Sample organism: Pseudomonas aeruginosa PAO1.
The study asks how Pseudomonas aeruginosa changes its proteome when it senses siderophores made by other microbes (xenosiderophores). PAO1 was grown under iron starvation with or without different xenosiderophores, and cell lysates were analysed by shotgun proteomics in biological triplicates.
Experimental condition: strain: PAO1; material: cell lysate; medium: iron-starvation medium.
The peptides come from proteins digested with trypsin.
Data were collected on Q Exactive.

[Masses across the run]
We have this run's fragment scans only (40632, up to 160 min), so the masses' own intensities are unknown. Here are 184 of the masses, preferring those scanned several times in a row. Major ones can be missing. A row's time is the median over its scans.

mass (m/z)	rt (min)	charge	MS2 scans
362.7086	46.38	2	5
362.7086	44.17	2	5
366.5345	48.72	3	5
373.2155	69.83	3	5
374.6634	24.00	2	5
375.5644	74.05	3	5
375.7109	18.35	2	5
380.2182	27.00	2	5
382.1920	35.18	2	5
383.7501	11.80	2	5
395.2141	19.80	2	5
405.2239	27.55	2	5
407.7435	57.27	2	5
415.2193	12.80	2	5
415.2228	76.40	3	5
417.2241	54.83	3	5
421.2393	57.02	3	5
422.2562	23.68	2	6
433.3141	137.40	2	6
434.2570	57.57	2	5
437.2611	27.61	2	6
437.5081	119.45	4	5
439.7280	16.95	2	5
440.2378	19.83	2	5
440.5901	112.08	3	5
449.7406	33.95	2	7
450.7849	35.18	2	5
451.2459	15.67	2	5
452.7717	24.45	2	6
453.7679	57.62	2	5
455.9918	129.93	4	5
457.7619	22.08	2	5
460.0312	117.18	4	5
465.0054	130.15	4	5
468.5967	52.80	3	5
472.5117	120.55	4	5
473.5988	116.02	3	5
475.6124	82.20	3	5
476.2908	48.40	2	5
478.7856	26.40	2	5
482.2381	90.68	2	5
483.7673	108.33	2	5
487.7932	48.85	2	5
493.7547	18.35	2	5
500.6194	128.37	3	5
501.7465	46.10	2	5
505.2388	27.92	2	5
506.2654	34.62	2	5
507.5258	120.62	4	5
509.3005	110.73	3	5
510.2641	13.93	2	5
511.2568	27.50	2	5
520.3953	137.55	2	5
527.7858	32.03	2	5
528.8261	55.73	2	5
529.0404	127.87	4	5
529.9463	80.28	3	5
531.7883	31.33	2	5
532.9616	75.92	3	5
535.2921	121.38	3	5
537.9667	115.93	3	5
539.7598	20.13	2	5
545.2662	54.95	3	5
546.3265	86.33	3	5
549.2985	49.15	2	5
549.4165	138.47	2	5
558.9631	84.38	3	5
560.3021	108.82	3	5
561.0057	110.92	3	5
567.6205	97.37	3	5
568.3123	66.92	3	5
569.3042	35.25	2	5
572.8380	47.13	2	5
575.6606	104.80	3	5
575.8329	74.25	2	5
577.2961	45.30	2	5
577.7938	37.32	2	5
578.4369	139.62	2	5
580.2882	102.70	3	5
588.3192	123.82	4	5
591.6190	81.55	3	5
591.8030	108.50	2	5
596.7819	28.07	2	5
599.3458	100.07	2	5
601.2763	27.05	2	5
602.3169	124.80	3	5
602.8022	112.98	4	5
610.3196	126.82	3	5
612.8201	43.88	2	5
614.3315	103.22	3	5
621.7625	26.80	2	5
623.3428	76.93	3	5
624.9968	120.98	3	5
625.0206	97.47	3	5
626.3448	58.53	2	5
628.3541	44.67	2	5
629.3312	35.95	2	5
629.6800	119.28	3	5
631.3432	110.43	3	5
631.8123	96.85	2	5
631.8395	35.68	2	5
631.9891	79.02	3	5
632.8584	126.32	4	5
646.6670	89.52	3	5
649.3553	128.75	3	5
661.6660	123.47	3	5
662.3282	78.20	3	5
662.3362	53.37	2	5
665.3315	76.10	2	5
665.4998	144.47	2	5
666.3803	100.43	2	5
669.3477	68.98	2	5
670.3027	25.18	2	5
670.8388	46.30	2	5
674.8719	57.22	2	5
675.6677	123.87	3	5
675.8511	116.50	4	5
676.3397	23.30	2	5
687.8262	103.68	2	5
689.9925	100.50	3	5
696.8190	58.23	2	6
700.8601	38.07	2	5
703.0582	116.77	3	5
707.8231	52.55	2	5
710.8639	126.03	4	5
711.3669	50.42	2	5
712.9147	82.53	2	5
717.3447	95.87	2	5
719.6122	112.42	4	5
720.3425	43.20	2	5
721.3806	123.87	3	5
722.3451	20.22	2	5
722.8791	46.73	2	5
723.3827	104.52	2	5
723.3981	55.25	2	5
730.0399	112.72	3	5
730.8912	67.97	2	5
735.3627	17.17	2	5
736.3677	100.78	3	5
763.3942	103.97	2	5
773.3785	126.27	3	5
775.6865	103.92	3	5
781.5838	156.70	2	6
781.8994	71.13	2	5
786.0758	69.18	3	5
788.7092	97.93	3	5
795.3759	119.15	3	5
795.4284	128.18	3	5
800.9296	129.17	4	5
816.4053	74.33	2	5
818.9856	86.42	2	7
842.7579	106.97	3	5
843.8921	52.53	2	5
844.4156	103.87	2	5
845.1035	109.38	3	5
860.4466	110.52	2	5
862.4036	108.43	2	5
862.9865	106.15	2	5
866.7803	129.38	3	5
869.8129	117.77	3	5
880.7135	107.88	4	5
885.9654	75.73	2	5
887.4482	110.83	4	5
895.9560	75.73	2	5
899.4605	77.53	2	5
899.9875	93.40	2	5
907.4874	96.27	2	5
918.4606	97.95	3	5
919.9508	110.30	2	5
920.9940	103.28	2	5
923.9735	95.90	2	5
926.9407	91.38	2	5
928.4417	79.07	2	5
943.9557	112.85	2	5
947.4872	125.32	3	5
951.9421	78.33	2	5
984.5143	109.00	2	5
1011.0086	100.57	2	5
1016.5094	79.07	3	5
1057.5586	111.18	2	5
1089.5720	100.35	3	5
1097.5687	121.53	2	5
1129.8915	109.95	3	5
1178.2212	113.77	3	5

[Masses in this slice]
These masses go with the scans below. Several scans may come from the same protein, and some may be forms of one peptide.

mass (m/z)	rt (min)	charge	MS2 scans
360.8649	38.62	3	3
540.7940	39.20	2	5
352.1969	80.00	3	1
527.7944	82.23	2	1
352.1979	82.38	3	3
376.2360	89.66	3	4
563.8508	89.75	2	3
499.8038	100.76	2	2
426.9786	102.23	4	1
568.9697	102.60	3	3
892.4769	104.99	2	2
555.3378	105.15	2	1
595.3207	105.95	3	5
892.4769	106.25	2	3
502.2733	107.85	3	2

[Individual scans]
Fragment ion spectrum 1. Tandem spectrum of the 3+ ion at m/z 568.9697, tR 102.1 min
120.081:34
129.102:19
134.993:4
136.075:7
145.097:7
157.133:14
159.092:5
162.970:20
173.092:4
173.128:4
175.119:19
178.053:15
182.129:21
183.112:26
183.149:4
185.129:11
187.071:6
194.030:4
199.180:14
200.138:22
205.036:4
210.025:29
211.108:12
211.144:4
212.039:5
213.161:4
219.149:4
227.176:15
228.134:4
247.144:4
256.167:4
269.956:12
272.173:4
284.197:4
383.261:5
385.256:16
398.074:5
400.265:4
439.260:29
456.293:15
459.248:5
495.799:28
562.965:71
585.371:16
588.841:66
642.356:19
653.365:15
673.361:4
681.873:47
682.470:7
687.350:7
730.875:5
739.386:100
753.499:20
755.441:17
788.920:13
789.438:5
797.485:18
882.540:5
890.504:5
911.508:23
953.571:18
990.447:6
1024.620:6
Annotated peaks: imm. W (159.09), y1 (175.12), internal PL-CO (183.15), internal GE (187.07), a2 (200.14), b2-NH3 (211.11), internal PL (211.14), b2 (228.13), y3 (385.26), y7++ (439.26), y8++ (495.80), precursor-H2O+++ (562.97), y9++ (588.84), y10++ (653.37), y11-NH3++ (673.36), y11++ (681.87), y12-NH3++ (730.88), y12++ (739.39), y13++ (788.92)
Possible identities:
* QVDGEWLAQHRPLR, very high
Source protein: PvdL (pvdL, Q9I157)
Likely interfering peptide: IAAEALLAPIR/2 at m/z 569.35, with b2 (185.13), b3 (256.17), y4 (456.29), y7 (753.50), y8 (882.54), y9 (953.57), y10 (1024.62)

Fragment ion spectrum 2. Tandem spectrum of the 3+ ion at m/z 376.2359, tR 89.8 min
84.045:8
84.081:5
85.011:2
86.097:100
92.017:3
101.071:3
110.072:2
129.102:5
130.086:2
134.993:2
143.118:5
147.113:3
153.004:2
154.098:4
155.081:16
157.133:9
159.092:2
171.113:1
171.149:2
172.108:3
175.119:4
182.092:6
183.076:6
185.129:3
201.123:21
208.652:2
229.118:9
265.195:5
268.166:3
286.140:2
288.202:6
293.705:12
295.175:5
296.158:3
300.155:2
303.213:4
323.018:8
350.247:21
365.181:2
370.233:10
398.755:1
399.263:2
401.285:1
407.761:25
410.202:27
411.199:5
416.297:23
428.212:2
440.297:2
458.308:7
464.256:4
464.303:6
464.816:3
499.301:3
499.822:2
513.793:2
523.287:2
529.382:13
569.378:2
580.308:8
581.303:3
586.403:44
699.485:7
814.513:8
Annotated peaks: imm. Q-NH3 (84.05), imm. K-NH3 (84.08), imm. L/I (86.10), a1 (101.07), y1-H2O (129.10), y1-NH3 (130.09), internal LG-CO (143.12), y1 (147.11), internal AI-CO (157.13), internal LG (171.11), a2 (172.11), b2-H2O (182.09), b2-NH3 (183.08), internal AI (185.13), internal ID-CO (201.12), y3++ (208.65), internal ID (229.12), y4++ (265.20), internal DLG (286.14), y5++ (293.71), b3-H2O (295.18), b3-NH3 (296.16), internal AID (300.16), y2 (303.21), y6++ (350.25), precursor-H2O+++ (370.23), y7-H2O++ (398.76), y7++ (407.76), b4-H2O (410.20), y3 (416.30), b4 (428.21), internal GLLR (440.30), y8++ (464.30), y9++ (499.82), b5-H2O (523.29), y4 (529.38), y5-NH3 (569.38), b6-H2O (580.31), y5 (586.40), y6 (699.49), y7 (814.51)
Possible identities:
* QAIDLGLLRK, low
* QALDLGLLRK, low
Mass alone cannot separate the I and L versions.
Source protein: PvdL (pvdL, Q9I157)

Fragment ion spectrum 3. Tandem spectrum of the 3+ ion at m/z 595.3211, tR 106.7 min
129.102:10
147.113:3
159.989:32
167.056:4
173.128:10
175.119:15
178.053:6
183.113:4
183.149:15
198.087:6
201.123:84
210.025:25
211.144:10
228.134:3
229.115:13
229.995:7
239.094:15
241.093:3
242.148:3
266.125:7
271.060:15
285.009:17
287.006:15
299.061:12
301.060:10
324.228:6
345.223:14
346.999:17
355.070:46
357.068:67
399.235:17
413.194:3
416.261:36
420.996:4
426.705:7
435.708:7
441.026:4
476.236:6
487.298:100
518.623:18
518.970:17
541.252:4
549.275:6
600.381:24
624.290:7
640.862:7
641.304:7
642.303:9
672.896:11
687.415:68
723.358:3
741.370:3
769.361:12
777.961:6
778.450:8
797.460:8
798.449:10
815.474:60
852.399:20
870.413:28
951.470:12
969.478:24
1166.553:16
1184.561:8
Annotated peaks: y1 (175.12), a2 (201.12), internal VQ (228.13), b2 (229.12), internal AAV (242.15), internal QH (266.13), y3 (345.22), y4-NH3 (399.24), internal FQH (413.19), y4 (416.26), b7-H2O++ (426.71), b7++ (435.71), b8-H2O++ (476.24), y5 (487.30), internal FQHQ (541.25), b9++ (549.28), y6 (600.38), y12++ (640.86), b5 (641.30), y7 (687.42), a6 (741.37), b6 (769.36), y8-H2O (797.46), y8-NH3 (798.45), y8 (815.47), b7-H2O (852.40), b7 (870.41), b8-H2O (951.47), b8 (969.48), b10-H2O (1166.55), b10 (1184.56)
Possible identities:
* DLFQHQTVQSLAAVAR, very high
Source protein: PvdL (pvdL, Q9I157)

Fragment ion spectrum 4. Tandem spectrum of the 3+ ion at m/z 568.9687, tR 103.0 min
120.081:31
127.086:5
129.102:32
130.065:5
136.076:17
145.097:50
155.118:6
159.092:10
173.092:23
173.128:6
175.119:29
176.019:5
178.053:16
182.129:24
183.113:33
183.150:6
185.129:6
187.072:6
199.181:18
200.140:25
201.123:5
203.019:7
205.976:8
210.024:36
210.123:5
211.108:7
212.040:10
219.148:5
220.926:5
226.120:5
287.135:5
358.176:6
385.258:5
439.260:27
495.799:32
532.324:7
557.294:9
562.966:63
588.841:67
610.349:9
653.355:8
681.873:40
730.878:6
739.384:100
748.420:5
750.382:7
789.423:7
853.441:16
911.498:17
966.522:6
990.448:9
The same precursor as scan 1. Recurring here: scan 1's y1, y3, y7++, y8++, y9++, y10++, y11++ and y12++.
Annotated peaks: imm. W (159.09), y1 (175.12), internal LA (185.13), internal GE (187.07), a2 (200.14), b2-H2O (210.12), b2-NH3 (211.11), y3 (385.26), y7++ (439.26), y8++ (495.80), precursor-H2O+++ (562.97), y9++ (588.84), y10++ (653.36), y11++ (681.87), y12-NH3++ (730.88), y12++ (739.38)
Possible identities:
* QVDGEWLAQHRPLR, very high
Source protein: PvdL (pvdL, Q9I157)

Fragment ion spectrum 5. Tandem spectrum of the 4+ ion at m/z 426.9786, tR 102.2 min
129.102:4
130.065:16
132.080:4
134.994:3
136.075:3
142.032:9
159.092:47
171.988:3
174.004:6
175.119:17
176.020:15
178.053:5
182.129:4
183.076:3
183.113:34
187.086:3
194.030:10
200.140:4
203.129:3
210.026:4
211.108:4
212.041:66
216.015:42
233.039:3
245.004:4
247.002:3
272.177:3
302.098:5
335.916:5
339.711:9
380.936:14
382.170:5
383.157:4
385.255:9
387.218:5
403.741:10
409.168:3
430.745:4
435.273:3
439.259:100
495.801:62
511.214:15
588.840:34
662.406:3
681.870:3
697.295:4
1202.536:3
The same neutral mass as scan 4, in a different charge state. Shared peaks include scan 4's y1, y3, y7++, y8++, y9++ and y11++.
Annotated peaks: imm. W (159.09), y1 (175.12), a2 (200.14), b2-NH3 (211.11), internal DGE (302.10), y5++ (339.71), b4-H2O (382.17), b4-NH3 (383.16), y3 (385.26), y6++ (403.74), y7-NH3++ (430.75), y7++ (439.26), y8++ (495.80), b5-H2O (511.21), y9++ (588.84), y11++ (681.87), b6-H2O (697.30)
Possible identities:
* QVDGEWLAQHRPLR, very high
Source protein: PvdL (pvdL, Q9I157)

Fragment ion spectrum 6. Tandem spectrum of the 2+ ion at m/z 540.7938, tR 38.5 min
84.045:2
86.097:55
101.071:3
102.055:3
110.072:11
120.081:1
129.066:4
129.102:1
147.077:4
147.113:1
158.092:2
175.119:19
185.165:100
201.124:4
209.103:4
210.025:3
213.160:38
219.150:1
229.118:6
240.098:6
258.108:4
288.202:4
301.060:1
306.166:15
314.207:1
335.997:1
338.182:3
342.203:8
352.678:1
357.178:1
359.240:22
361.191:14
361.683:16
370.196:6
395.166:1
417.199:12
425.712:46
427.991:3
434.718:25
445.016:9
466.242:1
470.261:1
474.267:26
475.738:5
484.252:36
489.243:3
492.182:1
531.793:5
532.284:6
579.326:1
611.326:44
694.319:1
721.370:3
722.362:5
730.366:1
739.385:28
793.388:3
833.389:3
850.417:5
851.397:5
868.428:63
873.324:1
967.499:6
Annotated peaks: imm. E-H2O (84.05), imm. L/I (86.10), imm. Q (101.07), imm. E (102.06), imm. H (110.07), y1-NH3 (158.09), y1 (175.12), a2 (185.17), internal VE-CO (201.12), b2 (213.16), internal VE (229.12), internal EQ-H2O (240.10), internal EQ (258.11), y2 (288.20), y5++ (306.17), a3 (314.21), b3 (342.20), internal VEQ (357.18), y3 (359.24), y6-H2O++ (361.19), y6++ (370.20), internal EQH (395.17), y7-H2O++ (425.71), y7++ (434.72), b4 (470.26), y4 (474.27), y8-NH3++ (475.74), y8++ (484.25), precursor-H2O++ (531.79), precursor-NH3++ (532.28), y5 (611.33), y6-H2O (721.37), y6-NH3 (722.36), y6 (739.39), b7 (793.39), y7-H2O (850.42), y7-NH3 (851.40), y7 (868.43), y8 (967.50)
Possible identities:
* LVEQHDALR, very high
Source protein: PvdL (pvdL, Q9I157)

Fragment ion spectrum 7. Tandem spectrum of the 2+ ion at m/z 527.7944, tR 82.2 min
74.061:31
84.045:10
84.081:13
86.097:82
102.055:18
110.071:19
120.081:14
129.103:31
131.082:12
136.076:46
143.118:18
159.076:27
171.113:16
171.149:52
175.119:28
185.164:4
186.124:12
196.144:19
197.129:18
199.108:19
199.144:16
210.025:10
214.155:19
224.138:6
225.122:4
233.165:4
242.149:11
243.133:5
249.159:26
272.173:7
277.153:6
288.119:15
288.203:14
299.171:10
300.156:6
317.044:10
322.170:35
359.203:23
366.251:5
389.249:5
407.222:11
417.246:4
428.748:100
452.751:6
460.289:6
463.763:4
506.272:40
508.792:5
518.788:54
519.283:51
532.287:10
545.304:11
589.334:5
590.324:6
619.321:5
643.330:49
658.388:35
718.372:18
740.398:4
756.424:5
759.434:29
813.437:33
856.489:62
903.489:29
Annotated peaks: imm. Q-NH3 (84.05), imm. L/I (86.10), imm. H (110.07), imm. F (120.08), y1 (175.12), a2 (214.16), b2-H2O (224.14), b2-NH3 (225.12), b2 (242.15), y2 (272.17), b3 (299.17), y5++ (322.17), y3 (359.20), y7++ (407.22), y8++ (463.76), y4 (506.27), precursor-H2O++ (518.79), precursor-NH3++ (519.28), b5-NH3 (532.29), y5 (643.33), y7 (813.44)
Possible identities:
* QLGIHFSPR, very high
Source protein: PvdL (pvdL, Q9I157)
Likely interfering peptide: TGELYIGKEEATLR/3 at m/z 527.28, with b2 (159.08), b3 (288.12), y2 (288.20), y3 (389.25), y4 (460.29), y5 (589.33), y6 (718.37), y8 (903.49)

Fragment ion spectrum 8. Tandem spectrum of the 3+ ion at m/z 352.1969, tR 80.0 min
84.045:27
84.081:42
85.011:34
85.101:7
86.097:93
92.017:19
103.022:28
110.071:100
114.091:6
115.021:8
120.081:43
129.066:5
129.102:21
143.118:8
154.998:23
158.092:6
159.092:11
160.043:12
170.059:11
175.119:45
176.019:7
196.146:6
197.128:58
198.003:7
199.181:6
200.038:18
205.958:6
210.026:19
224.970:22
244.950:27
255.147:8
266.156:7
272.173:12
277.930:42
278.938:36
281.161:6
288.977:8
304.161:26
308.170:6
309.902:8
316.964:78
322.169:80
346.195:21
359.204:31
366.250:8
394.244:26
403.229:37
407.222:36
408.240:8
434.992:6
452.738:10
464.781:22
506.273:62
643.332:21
The same neutral mass as scan 7, at another charge, but 2 min earlier. The peaks in common include scan 7's y1, y2, y3, y4, y5, y5++ and y7++.
Annotated peaks: imm. Q-NH3 (84.05), imm. L/I (86.10), imm. H (110.07), imm. F (120.08), y1-NH3 (158.09), y1 (175.12), y2-NH3 (255.15), b5-H2O++ (266.16), y2 (272.17), b3-H2O (281.16), internal GIH (308.17), y5++ (322.17), precursor-H2O+++ (346.20), y3 (359.20), b4-H2O (394.24), y7++ (407.22), y4 (506.27), y5 (643.33)
Possible identities:
* QLGIHFSPR, very high
Source protein: PvdL (pvdL, Q9I157)

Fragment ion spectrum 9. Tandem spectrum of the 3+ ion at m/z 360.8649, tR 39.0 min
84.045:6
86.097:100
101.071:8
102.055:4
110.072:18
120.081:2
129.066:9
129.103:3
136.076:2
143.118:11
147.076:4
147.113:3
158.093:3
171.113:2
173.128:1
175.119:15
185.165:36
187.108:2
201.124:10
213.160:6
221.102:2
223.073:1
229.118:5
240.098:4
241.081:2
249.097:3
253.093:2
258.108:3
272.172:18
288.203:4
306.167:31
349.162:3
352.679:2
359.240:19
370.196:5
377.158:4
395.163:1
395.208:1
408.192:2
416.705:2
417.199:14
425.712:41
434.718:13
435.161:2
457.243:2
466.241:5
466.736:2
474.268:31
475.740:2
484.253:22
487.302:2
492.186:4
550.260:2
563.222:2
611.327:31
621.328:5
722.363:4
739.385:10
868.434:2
The same neutral mass as scan 6, in a different charge state and at about the same time. Shared peaks include scan 6's y4, y5, y5++, y6, y6++, y7, y7++ and y8++.
Annotated peaks: imm. E-H2O (84.05), imm. L/I (86.10), imm. Q (101.07), imm. E (102.06), imm. H (110.07), y1-NH3 (158.09), y1 (175.12), a2 (185.17), internal VE-CO (201.12), b2 (213.16), internal VE (229.12), internal EQ-H2O (240.10), internal HD (253.09), internal EQ (258.11), y2 (288.20), y5++ (306.17), y3 (359.24), y6++ (370.20), y7-H2O++ (425.71), y7++ (434.72), y4-NH3 (457.24), y4 (474.27), y8-NH3++ (475.74), y8++ (484.25), y5 (611.33), y6-NH3 (722.36), y6 (739.39), y7 (868.43)
Possible identities:
* LVEQHDALR, very high
Source protein: PvdL (pvdL, Q9I157)

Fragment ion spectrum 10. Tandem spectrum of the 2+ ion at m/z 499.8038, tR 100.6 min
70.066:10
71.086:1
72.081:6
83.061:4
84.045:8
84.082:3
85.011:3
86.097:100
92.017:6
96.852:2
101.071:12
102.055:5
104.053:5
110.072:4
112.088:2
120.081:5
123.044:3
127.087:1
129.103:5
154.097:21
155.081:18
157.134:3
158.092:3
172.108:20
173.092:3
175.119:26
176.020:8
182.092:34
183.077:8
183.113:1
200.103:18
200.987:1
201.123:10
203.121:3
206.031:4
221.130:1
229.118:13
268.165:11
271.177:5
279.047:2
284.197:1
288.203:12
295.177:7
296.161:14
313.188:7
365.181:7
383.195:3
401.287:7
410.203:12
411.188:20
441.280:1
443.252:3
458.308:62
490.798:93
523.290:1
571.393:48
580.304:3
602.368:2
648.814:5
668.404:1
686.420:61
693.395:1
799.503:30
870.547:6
Annotated peaks: imm. Q-NH3 (84.05), imm. L/I (86.10), a1 (101.07), imm. R-NH3 (112.09), y1-NH3 (158.09), a2 (172.11), y1 (175.12), b2-H2O (182.09), b2-NH3 (183.08), b2 (200.10), internal ID-CO (201.12), internal ID (229.12), y2-NH3 (271.18), internal LGL (284.20), y2 (288.20), b3-H2O (295.18), b3-NH3 (296.16), b3 (313.19), y3 (401.29), b4-H2O (410.20), b4-NH3 (411.19), y4-NH3 (441.28), y4 (458.31), precursor-H2O++ (490.80), b5-H2O (523.29), y5 (571.39), b6-H2O (580.30), y6-H2O (668.40), y6 (686.42), b7-H2O (693.40), y7 (799.50), y8 (870.55)
Possible identities:
* QAIDLGLLR, low
* QALDLGLLR, low
Mass alone cannot separate the I and L versions.
Source protein: PvdL (pvdL, Q9I157)

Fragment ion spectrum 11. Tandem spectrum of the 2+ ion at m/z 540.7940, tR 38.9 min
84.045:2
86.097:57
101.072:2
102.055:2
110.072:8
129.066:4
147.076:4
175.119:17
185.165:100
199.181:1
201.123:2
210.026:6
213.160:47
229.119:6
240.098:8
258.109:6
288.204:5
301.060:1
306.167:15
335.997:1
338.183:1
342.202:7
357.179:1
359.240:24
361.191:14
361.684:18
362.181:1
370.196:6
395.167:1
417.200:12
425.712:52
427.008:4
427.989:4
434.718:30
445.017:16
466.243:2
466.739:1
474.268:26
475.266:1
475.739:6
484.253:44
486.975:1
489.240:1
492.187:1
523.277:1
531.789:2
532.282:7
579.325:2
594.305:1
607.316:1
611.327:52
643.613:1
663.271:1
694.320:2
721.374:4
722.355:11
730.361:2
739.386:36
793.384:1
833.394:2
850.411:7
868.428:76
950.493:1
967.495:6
The same precursor as scan 6 and at about the same time. Recurring here: that scan's y5, y5++, y6, y6++, y7, y7++, y8 and y8++.
Annotated peaks: imm. E-H2O (84.05), imm. L/I (86.10), imm. Q (101.07), imm. E (102.06), imm. H (110.07), y1 (175.12), a2 (185.17), internal VE-CO (201.12), b2 (213.16), internal VE (229.12), internal EQ-H2O (240.10), internal EQ (258.11), y2 (288.20), y5++ (306.17), b3 (342.20), internal VEQ (357.18), y3 (359.24), y6-H2O++ (361.19), y6-NH3++ (361.68), y6++ (370.20), internal EQH (395.17), y7-H2O++ (425.71), y7++ (434.72), y4 (474.27), y8-NH3++ (475.74), y8++ (484.25), precursor-H2O++ (531.79), precursor-NH3++ (532.28), a5 (579.33), y5-NH3 (594.31), b5 (607.32), y5 (611.33), y6-H2O (721.37), y6 (739.39), b7 (793.38), y7-H2O (850.41), y7 (868.43), y8 (967.50)
Possible identities:
* LVEQHDALR, very high
Source protein: PvdL (pvdL, Q9I157)

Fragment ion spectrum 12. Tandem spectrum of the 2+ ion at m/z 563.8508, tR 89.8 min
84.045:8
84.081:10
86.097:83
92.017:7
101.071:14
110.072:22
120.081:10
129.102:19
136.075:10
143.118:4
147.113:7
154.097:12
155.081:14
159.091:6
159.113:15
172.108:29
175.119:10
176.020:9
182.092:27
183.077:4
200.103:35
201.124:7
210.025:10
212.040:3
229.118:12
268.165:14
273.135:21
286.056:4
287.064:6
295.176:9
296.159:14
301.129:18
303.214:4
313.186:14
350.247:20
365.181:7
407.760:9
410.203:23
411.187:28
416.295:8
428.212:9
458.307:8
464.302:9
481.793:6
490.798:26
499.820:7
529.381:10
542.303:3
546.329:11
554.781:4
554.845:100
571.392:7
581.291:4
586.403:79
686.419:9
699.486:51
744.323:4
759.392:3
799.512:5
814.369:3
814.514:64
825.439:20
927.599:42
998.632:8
Annotated peaks: imm. Q-NH3 (84.05), imm. K-NH3 (84.08), imm. L/I (86.10), a1 (101.07), y1-H2O (129.10), y1 (147.11), a2 (172.11), b2-H2O (182.09), b2-NH3 (183.08), b2 (200.10), internal ID-CO (201.12), internal ID (229.12), b3-H2O (295.18), b3-NH3 (296.16), y2 (303.21), b3 (313.19), y6++ (350.25), y7++ (407.76), b4-H2O (410.20), b4-NH3 (411.19), y3 (416.30), b4 (428.21), y8++ (464.30), b9-H2O++ (481.79), b9++ (490.80), y9++ (499.82), y4 (529.38), precursor-H2O++ (554.85), b6-NH3 (581.29), y5 (586.40), y6 (699.49), y7 (814.51), y8 (927.60), y9 (998.63)
Possible identities:
* QAIDLGLLRK, low
* QALDLGLLRK, low
Mass alone cannot separate the I and L versions.
Source protein: PvdL (pvdL, Q9I157)

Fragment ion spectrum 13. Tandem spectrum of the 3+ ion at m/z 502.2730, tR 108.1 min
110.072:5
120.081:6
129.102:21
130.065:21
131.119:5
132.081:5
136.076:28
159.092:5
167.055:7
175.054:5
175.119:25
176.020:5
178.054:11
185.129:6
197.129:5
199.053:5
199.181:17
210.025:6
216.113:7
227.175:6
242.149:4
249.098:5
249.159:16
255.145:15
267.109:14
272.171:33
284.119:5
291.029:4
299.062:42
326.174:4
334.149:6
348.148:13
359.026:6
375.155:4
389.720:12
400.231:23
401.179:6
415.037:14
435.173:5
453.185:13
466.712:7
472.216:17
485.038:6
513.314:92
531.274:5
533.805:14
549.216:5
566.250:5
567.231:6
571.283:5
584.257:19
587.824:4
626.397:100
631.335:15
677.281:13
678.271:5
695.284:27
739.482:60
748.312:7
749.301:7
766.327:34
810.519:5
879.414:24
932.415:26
Annotated peaks: imm. H (110.07), imm. W (159.09), y1 (175.12), internal AL (185.13), internal LL-CO (199.18), internal LL (227.18), internal LQ (242.15), b2-H2O (249.10), y2-NH3 (255.15), b2 (267.11), y2 (272.17), b4++ (284.12), b5++ (348.15), b6-NH3++ (375.16), y3 (400.23), b3-H2O (435.17), b3 (453.19), y4 (513.31), b4-H2O (549.22), internal HWNQ (566.25), b4 (567.23), y5 (626.40), b5-H2O (677.28), b5 (695.28), y6 (739.48), b6-H2O (748.31), b6-NH3 (749.30), b6 (766.33), y7 (810.52), b7 (879.41)
Possible identities:
* EHWNQALLLQPR, very high
Source protein: PvdL (pvdL, Q9I157)

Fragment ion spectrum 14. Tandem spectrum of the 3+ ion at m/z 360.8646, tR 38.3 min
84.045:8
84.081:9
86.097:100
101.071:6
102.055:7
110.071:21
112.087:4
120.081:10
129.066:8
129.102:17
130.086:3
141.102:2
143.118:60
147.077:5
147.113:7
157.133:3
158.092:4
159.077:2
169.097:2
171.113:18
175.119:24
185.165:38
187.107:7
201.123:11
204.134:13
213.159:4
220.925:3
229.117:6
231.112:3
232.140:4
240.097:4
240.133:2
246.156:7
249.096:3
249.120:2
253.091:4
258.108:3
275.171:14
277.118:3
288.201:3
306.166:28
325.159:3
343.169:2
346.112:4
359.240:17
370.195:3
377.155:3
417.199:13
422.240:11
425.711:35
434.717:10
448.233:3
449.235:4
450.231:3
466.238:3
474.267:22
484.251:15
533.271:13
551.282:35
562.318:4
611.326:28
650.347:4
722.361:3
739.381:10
The same precursor as scan 9. The peaks in common include scan 9's y3, y4, y5, y5++, y6, y6++, y7++ and y8++.
Annotated peaks: imm. E-H2O (84.05), imm. L/I (86.10), imm. Q (101.07), imm. E (102.06), imm. H (110.07), imm. R-NH3 (112.09), y1-NH3 (158.09), y1 (175.12), a2 (185.17), internal VE-CO (201.12), b2 (213.16), internal VE (229.12), internal EQ-H2O (240.10), internal HD (253.09), internal EQ (258.11), y2 (288.20), y5++ (306.17), y3 (359.24), y6++ (370.20), y7-H2O++ (425.71), y7++ (434.72), y4 (474.27), y8++ (484.25), y5 (611.33), y6 (739.38)
Possible identities:
* LVEQHDALR, very high
Source protein: PvdL (pvdL, Q9I157)

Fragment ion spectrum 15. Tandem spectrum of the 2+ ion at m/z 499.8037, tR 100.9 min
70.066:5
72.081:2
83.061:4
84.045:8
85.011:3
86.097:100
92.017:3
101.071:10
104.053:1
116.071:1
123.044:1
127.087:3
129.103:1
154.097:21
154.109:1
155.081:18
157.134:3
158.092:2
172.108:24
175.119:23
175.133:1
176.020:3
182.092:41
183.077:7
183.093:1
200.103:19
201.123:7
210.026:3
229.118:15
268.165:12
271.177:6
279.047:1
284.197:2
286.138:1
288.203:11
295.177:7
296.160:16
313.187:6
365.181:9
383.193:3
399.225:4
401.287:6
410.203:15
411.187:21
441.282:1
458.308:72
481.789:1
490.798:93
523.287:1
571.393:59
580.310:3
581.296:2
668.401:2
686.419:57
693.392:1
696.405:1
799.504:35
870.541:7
Annotated peaks: imm. Q-NH3 (84.05), imm. L/I (86.10), a1 (101.07), y1-NH3 (158.09), a2 (172.11), y1 (175.12), b2-H2O (182.09), b2-NH3 (183.08), b2 (200.10), internal ID-CO (201.12), internal ID (229.12), y2-NH3 (271.18), internal LGL (284.20), internal DLG (286.14), y2 (288.20), b3-H2O (295.18), b3-NH3 (296.16), b3 (313.19), internal IDLG (399.23), y3 (401.29), b4-H2O (410.20), b4-NH3 (411.19), y4-NH3 (441.28), y4 (458.31), precursor-H2O++ (490.80), b5-H2O (523.29), y5 (571.39), b6-H2O (580.31), b6-NH3 (581.30), y6 (686.42), b7-H2O (693.39), y7 (799.50), y8 (870.54)
Possible identities:
* QAIDLGLLR, low
* QALDLGLLR, low
Mass alone cannot separate the I and L versions.
Source protein: PvdL (pvdL, Q9I157)

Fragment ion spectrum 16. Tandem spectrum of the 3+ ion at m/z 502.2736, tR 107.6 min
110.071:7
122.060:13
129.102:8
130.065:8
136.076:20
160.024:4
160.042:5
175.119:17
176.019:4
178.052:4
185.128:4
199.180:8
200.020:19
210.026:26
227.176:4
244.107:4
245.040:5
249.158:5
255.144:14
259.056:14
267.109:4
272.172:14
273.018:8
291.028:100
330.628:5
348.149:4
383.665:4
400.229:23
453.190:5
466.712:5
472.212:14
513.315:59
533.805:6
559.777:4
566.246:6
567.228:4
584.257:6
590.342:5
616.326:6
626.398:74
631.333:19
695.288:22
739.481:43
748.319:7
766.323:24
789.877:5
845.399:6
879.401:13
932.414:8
The same precursor as scan 13 and at about the same time. Recurring here: that scan's b6, b7, y1, y2, y3, y4, y5 and y6.
Annotated peaks: imm. H (110.07), y1 (175.12), internal AL (185.13), internal LL-CO (199.18), internal LL (227.18), y2-NH3 (255.14), b2 (267.11), y2 (272.17), b5++ (348.15), b6++ (383.67), y3 (400.23), b3 (453.19), y4 (513.32), internal HWNQ (566.25), b4 (567.23), y5 (626.40), b5 (695.29), y6 (739.48), b6-H2O (748.32), b6 (766.32), b7 (879.40)
Possible identities:
* EHWNQALLLQPR, very high
Source protein: PvdL (pvdL, Q9I157)

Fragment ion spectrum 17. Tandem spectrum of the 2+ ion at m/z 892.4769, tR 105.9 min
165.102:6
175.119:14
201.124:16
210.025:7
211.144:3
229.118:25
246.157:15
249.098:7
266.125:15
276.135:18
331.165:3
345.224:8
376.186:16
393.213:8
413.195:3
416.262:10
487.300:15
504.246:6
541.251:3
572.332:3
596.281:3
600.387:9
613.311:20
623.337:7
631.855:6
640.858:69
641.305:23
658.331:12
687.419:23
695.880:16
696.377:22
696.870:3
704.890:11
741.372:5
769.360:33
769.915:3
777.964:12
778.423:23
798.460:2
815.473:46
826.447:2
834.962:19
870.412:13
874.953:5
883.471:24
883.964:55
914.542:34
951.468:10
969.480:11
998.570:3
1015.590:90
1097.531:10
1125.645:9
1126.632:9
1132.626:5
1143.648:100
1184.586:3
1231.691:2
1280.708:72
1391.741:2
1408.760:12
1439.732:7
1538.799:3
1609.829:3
Same neutral mass as scan 3, in a different charge state. Shared peaks include scan 3's y1, y3, y4, y5, y6, y7, y8 and y12++.
Annotated peaks: y1 (175.12), a2 (201.12), b2 (229.12), y2 (246.16), internal QH (266.13), internal FQ (276.14), y3 (345.22), b3 (376.19), internal FQH (413.20), y4 (416.26), y5 (487.30), b4 (504.25), internal FQHQ (541.25), y11++ (572.33), y6 (600.39), a5 (613.31), y12-H2O++ (631.86), y12++ (640.86), b5 (641.31), y7 (687.42), y13-H2O++ (695.88), y13-NH3++ (696.38), y13++ (704.89), a6 (741.37), b6 (769.36), y14++ (778.42), y8 (815.47), y15-NH3++ (826.45), y15++ (834.96), b7 (870.41), precursor-H2O++ (883.47), precursor-NH3++ (883.96), y9 (914.54), b8-H2O (951.47), b8 (969.48), y10-NH3 (998.57), y10 (1015.59), b9 (1097.53), y11-H2O (1125.65), y11-NH3 (1126.63), y11 (1143.65), y12 (1280.71), y13-NH3 (1391.74), y13 (1408.76), b13 (1439.73), b14 (1538.80), b15 (1609.83)
Possible identities:
* DLFQHQTVQSLAAVAR, very high
Source protein: PvdL (pvdL, Q9I157)

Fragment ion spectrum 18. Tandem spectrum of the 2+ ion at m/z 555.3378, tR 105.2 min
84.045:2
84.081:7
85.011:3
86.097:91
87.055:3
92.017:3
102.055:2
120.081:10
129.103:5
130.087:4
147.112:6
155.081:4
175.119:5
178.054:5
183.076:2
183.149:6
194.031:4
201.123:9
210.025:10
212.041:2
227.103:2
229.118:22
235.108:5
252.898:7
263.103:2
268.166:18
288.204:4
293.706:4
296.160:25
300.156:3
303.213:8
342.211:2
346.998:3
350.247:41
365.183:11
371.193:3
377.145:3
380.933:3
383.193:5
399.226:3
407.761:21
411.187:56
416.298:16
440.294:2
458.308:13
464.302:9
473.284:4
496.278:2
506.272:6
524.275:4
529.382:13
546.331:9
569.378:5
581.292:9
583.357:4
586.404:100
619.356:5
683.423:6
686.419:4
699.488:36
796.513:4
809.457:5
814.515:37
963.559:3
Annotated peaks: a1 (84.05), imm. K-NH3 (84.08), imm. L/I (86.10), y1-H2O (129.10), y1-NH3 (130.09), y1 (147.11), a2 (155.08), b2 (183.08), internal ID-CO (201.12), internal ID (229.12), a3 (268.17), y5++ (293.71), b3 (296.16), internal AID (300.16), y2 (303.21), y6++ (350.25), a4 (383.19), internal IDLG (399.23), y7++ (407.76), b4 (411.19), y3 (416.30), y8++ (464.30), b9-H2O++ (473.28), a5 (496.28), b5 (524.28), y4 (529.38), precursor-H2O++ (546.33), y5-NH3 (569.38), b6 (581.29), y5 (586.40), y6 (699.49), y7 (814.52), b9 (963.56)
Possible identities:
* (pyro)-QAIDLGLLRK, low
* (pyro)-QALDLGLLRK, low
Mass alone cannot separate the I and L versions.
Source protein: PvdL (pvdL, Q9I157)

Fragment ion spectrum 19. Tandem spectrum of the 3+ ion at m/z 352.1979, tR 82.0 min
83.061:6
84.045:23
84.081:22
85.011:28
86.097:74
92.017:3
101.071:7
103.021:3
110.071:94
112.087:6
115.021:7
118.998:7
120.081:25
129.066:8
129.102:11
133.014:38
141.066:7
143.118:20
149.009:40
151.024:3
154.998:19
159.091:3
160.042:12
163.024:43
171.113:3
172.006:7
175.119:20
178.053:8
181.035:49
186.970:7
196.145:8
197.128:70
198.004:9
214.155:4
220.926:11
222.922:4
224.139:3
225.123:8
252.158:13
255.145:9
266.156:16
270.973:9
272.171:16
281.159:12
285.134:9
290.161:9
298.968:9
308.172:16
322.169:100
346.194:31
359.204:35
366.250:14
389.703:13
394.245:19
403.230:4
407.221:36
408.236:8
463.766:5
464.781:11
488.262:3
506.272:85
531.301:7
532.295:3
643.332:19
Same neutral mass as scan 7, in a different charge state and at about the same time. Recurring here: that scan's y1, y2, y3, y4, y5, y5++, y7++ and y8++.
Annotated peaks: imm. Q-NH3 (84.05), imm. L/I (86.10), a1 (101.07), imm. H (110.07), imm. R-NH3 (112.09), imm. F (120.08), internal LG-CO (143.12), internal LG (171.11), y1 (175.12), a2 (214.16), b2-H2O (224.14), b2-NH3 (225.12), y2-NH3 (255.15), b5-H2O++ (266.16), y2 (272.17), b3-H2O (281.16), internal HF (285.13), internal GIH (308.17), y5++ (322.17), precursor-H2O+++ (346.19), y3 (359.20), b4-H2O (394.25), y7++ (407.22), y8++ (463.77), y4-H2O (488.26), y4 (506.27), b5-H2O (531.30), y5 (643.33)
Possible identities:
* QLGIHFSPR, very high
Source protein: PvdL (pvdL, Q9I157)

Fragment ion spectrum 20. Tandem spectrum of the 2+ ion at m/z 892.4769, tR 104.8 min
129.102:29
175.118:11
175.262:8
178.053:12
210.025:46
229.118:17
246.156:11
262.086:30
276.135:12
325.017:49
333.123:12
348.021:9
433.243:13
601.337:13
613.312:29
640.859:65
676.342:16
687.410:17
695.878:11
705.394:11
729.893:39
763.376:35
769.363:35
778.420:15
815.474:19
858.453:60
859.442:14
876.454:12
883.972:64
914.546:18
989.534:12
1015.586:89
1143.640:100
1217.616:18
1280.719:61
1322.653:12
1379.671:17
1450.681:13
The same precursor as scan 17. Recurring here: that scan's y7, y8, y9, y10, y11, y12, y12++ and y14++.
Annotated peaks: y1 (175.12), b2 (229.12), y2 (246.16), internal FQ (276.14), y12++ (640.86), b12-NH3++ (676.34), y7 (687.41), y13-H2O++ (695.88), b6 (769.36), y14++ (778.42), y8 (815.47), precursor-NH3++ (883.97), y9 (914.55), y10 (1015.59), y11 (1143.64), y12 (1280.72)
Possible identities:
* DLFQHQTVQSLAAVAR, very high
Source protein: PvdL (pvdL, Q9I157)

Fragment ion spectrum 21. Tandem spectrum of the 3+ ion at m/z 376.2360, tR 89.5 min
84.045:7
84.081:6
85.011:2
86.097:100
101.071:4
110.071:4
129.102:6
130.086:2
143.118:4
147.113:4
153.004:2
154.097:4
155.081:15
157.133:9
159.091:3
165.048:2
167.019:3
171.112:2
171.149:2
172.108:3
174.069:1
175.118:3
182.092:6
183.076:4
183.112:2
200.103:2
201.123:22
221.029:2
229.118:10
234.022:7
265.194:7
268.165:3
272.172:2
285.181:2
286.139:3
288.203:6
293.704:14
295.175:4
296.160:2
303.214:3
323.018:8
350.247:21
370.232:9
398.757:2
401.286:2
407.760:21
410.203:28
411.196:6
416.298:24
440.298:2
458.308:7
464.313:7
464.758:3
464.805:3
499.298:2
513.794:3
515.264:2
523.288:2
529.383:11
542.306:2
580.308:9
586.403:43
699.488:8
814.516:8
Annotated peaks: imm. Q-NH3 (84.05), imm. K-NH3 (84.08), imm. L/I (86.10), a1 (101.07), y1-H2O (129.10), y1-NH3 (130.09), internal LG-CO (143.12), y1 (147.11), internal LG (171.11), a2 (172.11), b2-H2O (182.09), b2-NH3 (183.08), b2 (200.10), internal ID-CO (201.12), internal ID (229.12), y4++ (265.19), internal DLG (286.14), y5++ (293.70), b3-H2O (295.18), b3-NH3 (296.16), y2 (303.21), y6++ (350.25), precursor-H2O+++ (370.23), y7-H2O++ (398.76), y7++ (407.76), b4-H2O (410.20), y3 (416.30), internal GLLR (440.30), b5-H2O (523.29), y4 (529.38), b6-H2O (580.31), y5 (586.40), y6 (699.49), y7 (814.52)
Possible identities:
* QAIDLGLLRK, low
* QALDLGLLRK, low
Mass alone cannot separate the I and L versions.
Source protein: PvdL (pvdL, Q9I157)

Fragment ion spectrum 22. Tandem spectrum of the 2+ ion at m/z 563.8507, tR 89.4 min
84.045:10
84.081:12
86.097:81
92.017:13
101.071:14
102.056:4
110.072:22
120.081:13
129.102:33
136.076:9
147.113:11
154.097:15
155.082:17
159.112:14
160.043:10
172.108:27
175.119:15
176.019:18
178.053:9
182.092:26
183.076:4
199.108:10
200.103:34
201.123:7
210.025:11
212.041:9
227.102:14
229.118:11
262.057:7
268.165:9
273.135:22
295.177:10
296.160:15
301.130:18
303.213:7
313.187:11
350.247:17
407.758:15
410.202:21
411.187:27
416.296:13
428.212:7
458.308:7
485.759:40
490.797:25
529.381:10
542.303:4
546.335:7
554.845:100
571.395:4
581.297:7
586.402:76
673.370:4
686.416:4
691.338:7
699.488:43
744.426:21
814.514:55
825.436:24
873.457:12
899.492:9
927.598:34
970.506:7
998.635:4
Annotated peaks: imm. Q-NH3 (84.05), imm. K-NH3 (84.08), imm. L/I (86.10), a1 (101.07), y1-H2O (129.10), y1 (147.11), a2 (172.11), b2-H2O (182.09), b2-NH3 (183.08), b2 (200.10), internal ID-CO (201.12), internal ID (229.12), b3-H2O (295.18), b3-NH3 (296.16), y2 (303.21), b3 (313.19), y6++ (350.25), y7++ (407.76), b4-H2O (410.20), b4-NH3 (411.19), y3 (416.30), b4 (428.21), b9++ (490.80), y4 (529.38), precursor-H2O++ (554.85), b6-NH3 (581.30), y5 (586.40), y6 (699.49), y7 (814.51), y8 (927.60), y9 (998.64)
Possible identities:
* QAIDLGLLRK, low
* QALDLGLLRK, low
Mass alone cannot separate the I and L versions.
Source protein: PvdL (pvdL, Q9I157)

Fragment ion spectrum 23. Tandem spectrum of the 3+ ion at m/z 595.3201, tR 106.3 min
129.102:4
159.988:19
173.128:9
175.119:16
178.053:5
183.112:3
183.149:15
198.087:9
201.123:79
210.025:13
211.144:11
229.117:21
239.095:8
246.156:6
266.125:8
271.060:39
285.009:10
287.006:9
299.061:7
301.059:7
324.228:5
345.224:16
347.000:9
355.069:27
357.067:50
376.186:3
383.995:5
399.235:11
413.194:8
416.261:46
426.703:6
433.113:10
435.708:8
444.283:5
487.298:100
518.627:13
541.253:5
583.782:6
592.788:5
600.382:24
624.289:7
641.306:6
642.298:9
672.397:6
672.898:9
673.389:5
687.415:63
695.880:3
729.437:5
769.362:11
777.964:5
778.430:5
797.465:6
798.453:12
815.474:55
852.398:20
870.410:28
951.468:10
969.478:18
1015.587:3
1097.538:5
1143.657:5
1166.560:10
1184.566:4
The same neutral mass as scan 17, in a different charge state and at about the same time. The peaks in common include scan 17's y3, y4, y5, y6, y7, y8, y10 and y11.
Annotated peaks: y1 (175.12), a2 (201.12), b2 (229.12), y2 (246.16), internal QH (266.13), y3 (345.22), b3 (376.19), y4-NH3 (399.24), internal FQH (413.19), y4 (416.26), b7-H2O++ (426.70), b7++ (435.71), y5 (487.30), internal FQHQ (541.25), b10-H2O++ (583.78), b10++ (592.79), y6 (600.38), b5 (641.31), y7 (687.42), y13-H2O++ (695.88), b6 (769.36), y8-H2O (797.47), y8-NH3 (798.45), y8 (815.47), b7-H2O (852.40), b7 (870.41), b8-H2O (951.47), b8 (969.48), y10 (1015.59), b9 (1097.54), y11 (1143.66), b10-H2O (1166.56), b10 (1184.57)
Possible identities:
* DLFQHQTVQSLAAVAR, very high
Source protein: PvdL (pvdL, Q9I157)

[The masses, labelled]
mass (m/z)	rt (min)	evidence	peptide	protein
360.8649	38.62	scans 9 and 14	LVEQHDALR	pvdL
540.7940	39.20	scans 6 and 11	LVEQHDALR	pvdL
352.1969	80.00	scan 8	QLGIHFSPR	pvdL
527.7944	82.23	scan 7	QLGIHFSPR	pvdL
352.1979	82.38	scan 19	QLGIHFSPR	pvdL
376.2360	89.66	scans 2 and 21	QAIDLGLLRK (I or L uncertain)	pvdL
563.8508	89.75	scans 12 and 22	QAIDLGLLRK (I or L uncertain)	pvdL
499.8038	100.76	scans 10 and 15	QAIDLGLLR (I or L uncertain)	pvdL
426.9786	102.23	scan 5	QVDGEWLAQHRPLR	pvdL
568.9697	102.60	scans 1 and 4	QVDGEWLAQHRPLR	pvdL
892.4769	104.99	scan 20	DLFQHQTVQSLAAVAR	pvdL
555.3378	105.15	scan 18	(pyro)-QAIDLGLLRK (I or L uncertain)	pvdL
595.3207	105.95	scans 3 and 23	DLFQHQTVQSLAAVAR	pvdL
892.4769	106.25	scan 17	DLFQHQTVQSLAAVAR	pvdL
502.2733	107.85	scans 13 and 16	EHWNQALLLQPR	pvdL

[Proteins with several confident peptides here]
- Scans 1, 2, 3, 4, 5, 6, 7, 8, 9, 10, 11, 12, 13, 14, 15, 16, 17, 18, 19, 20, 21, 22 and 23: 7 peptides of PvdL (pvdL, Q9I157). These scans cover residues 2750-2774, 2808-2829, 2834-2842 and 2847-2860 of its 4342 residues.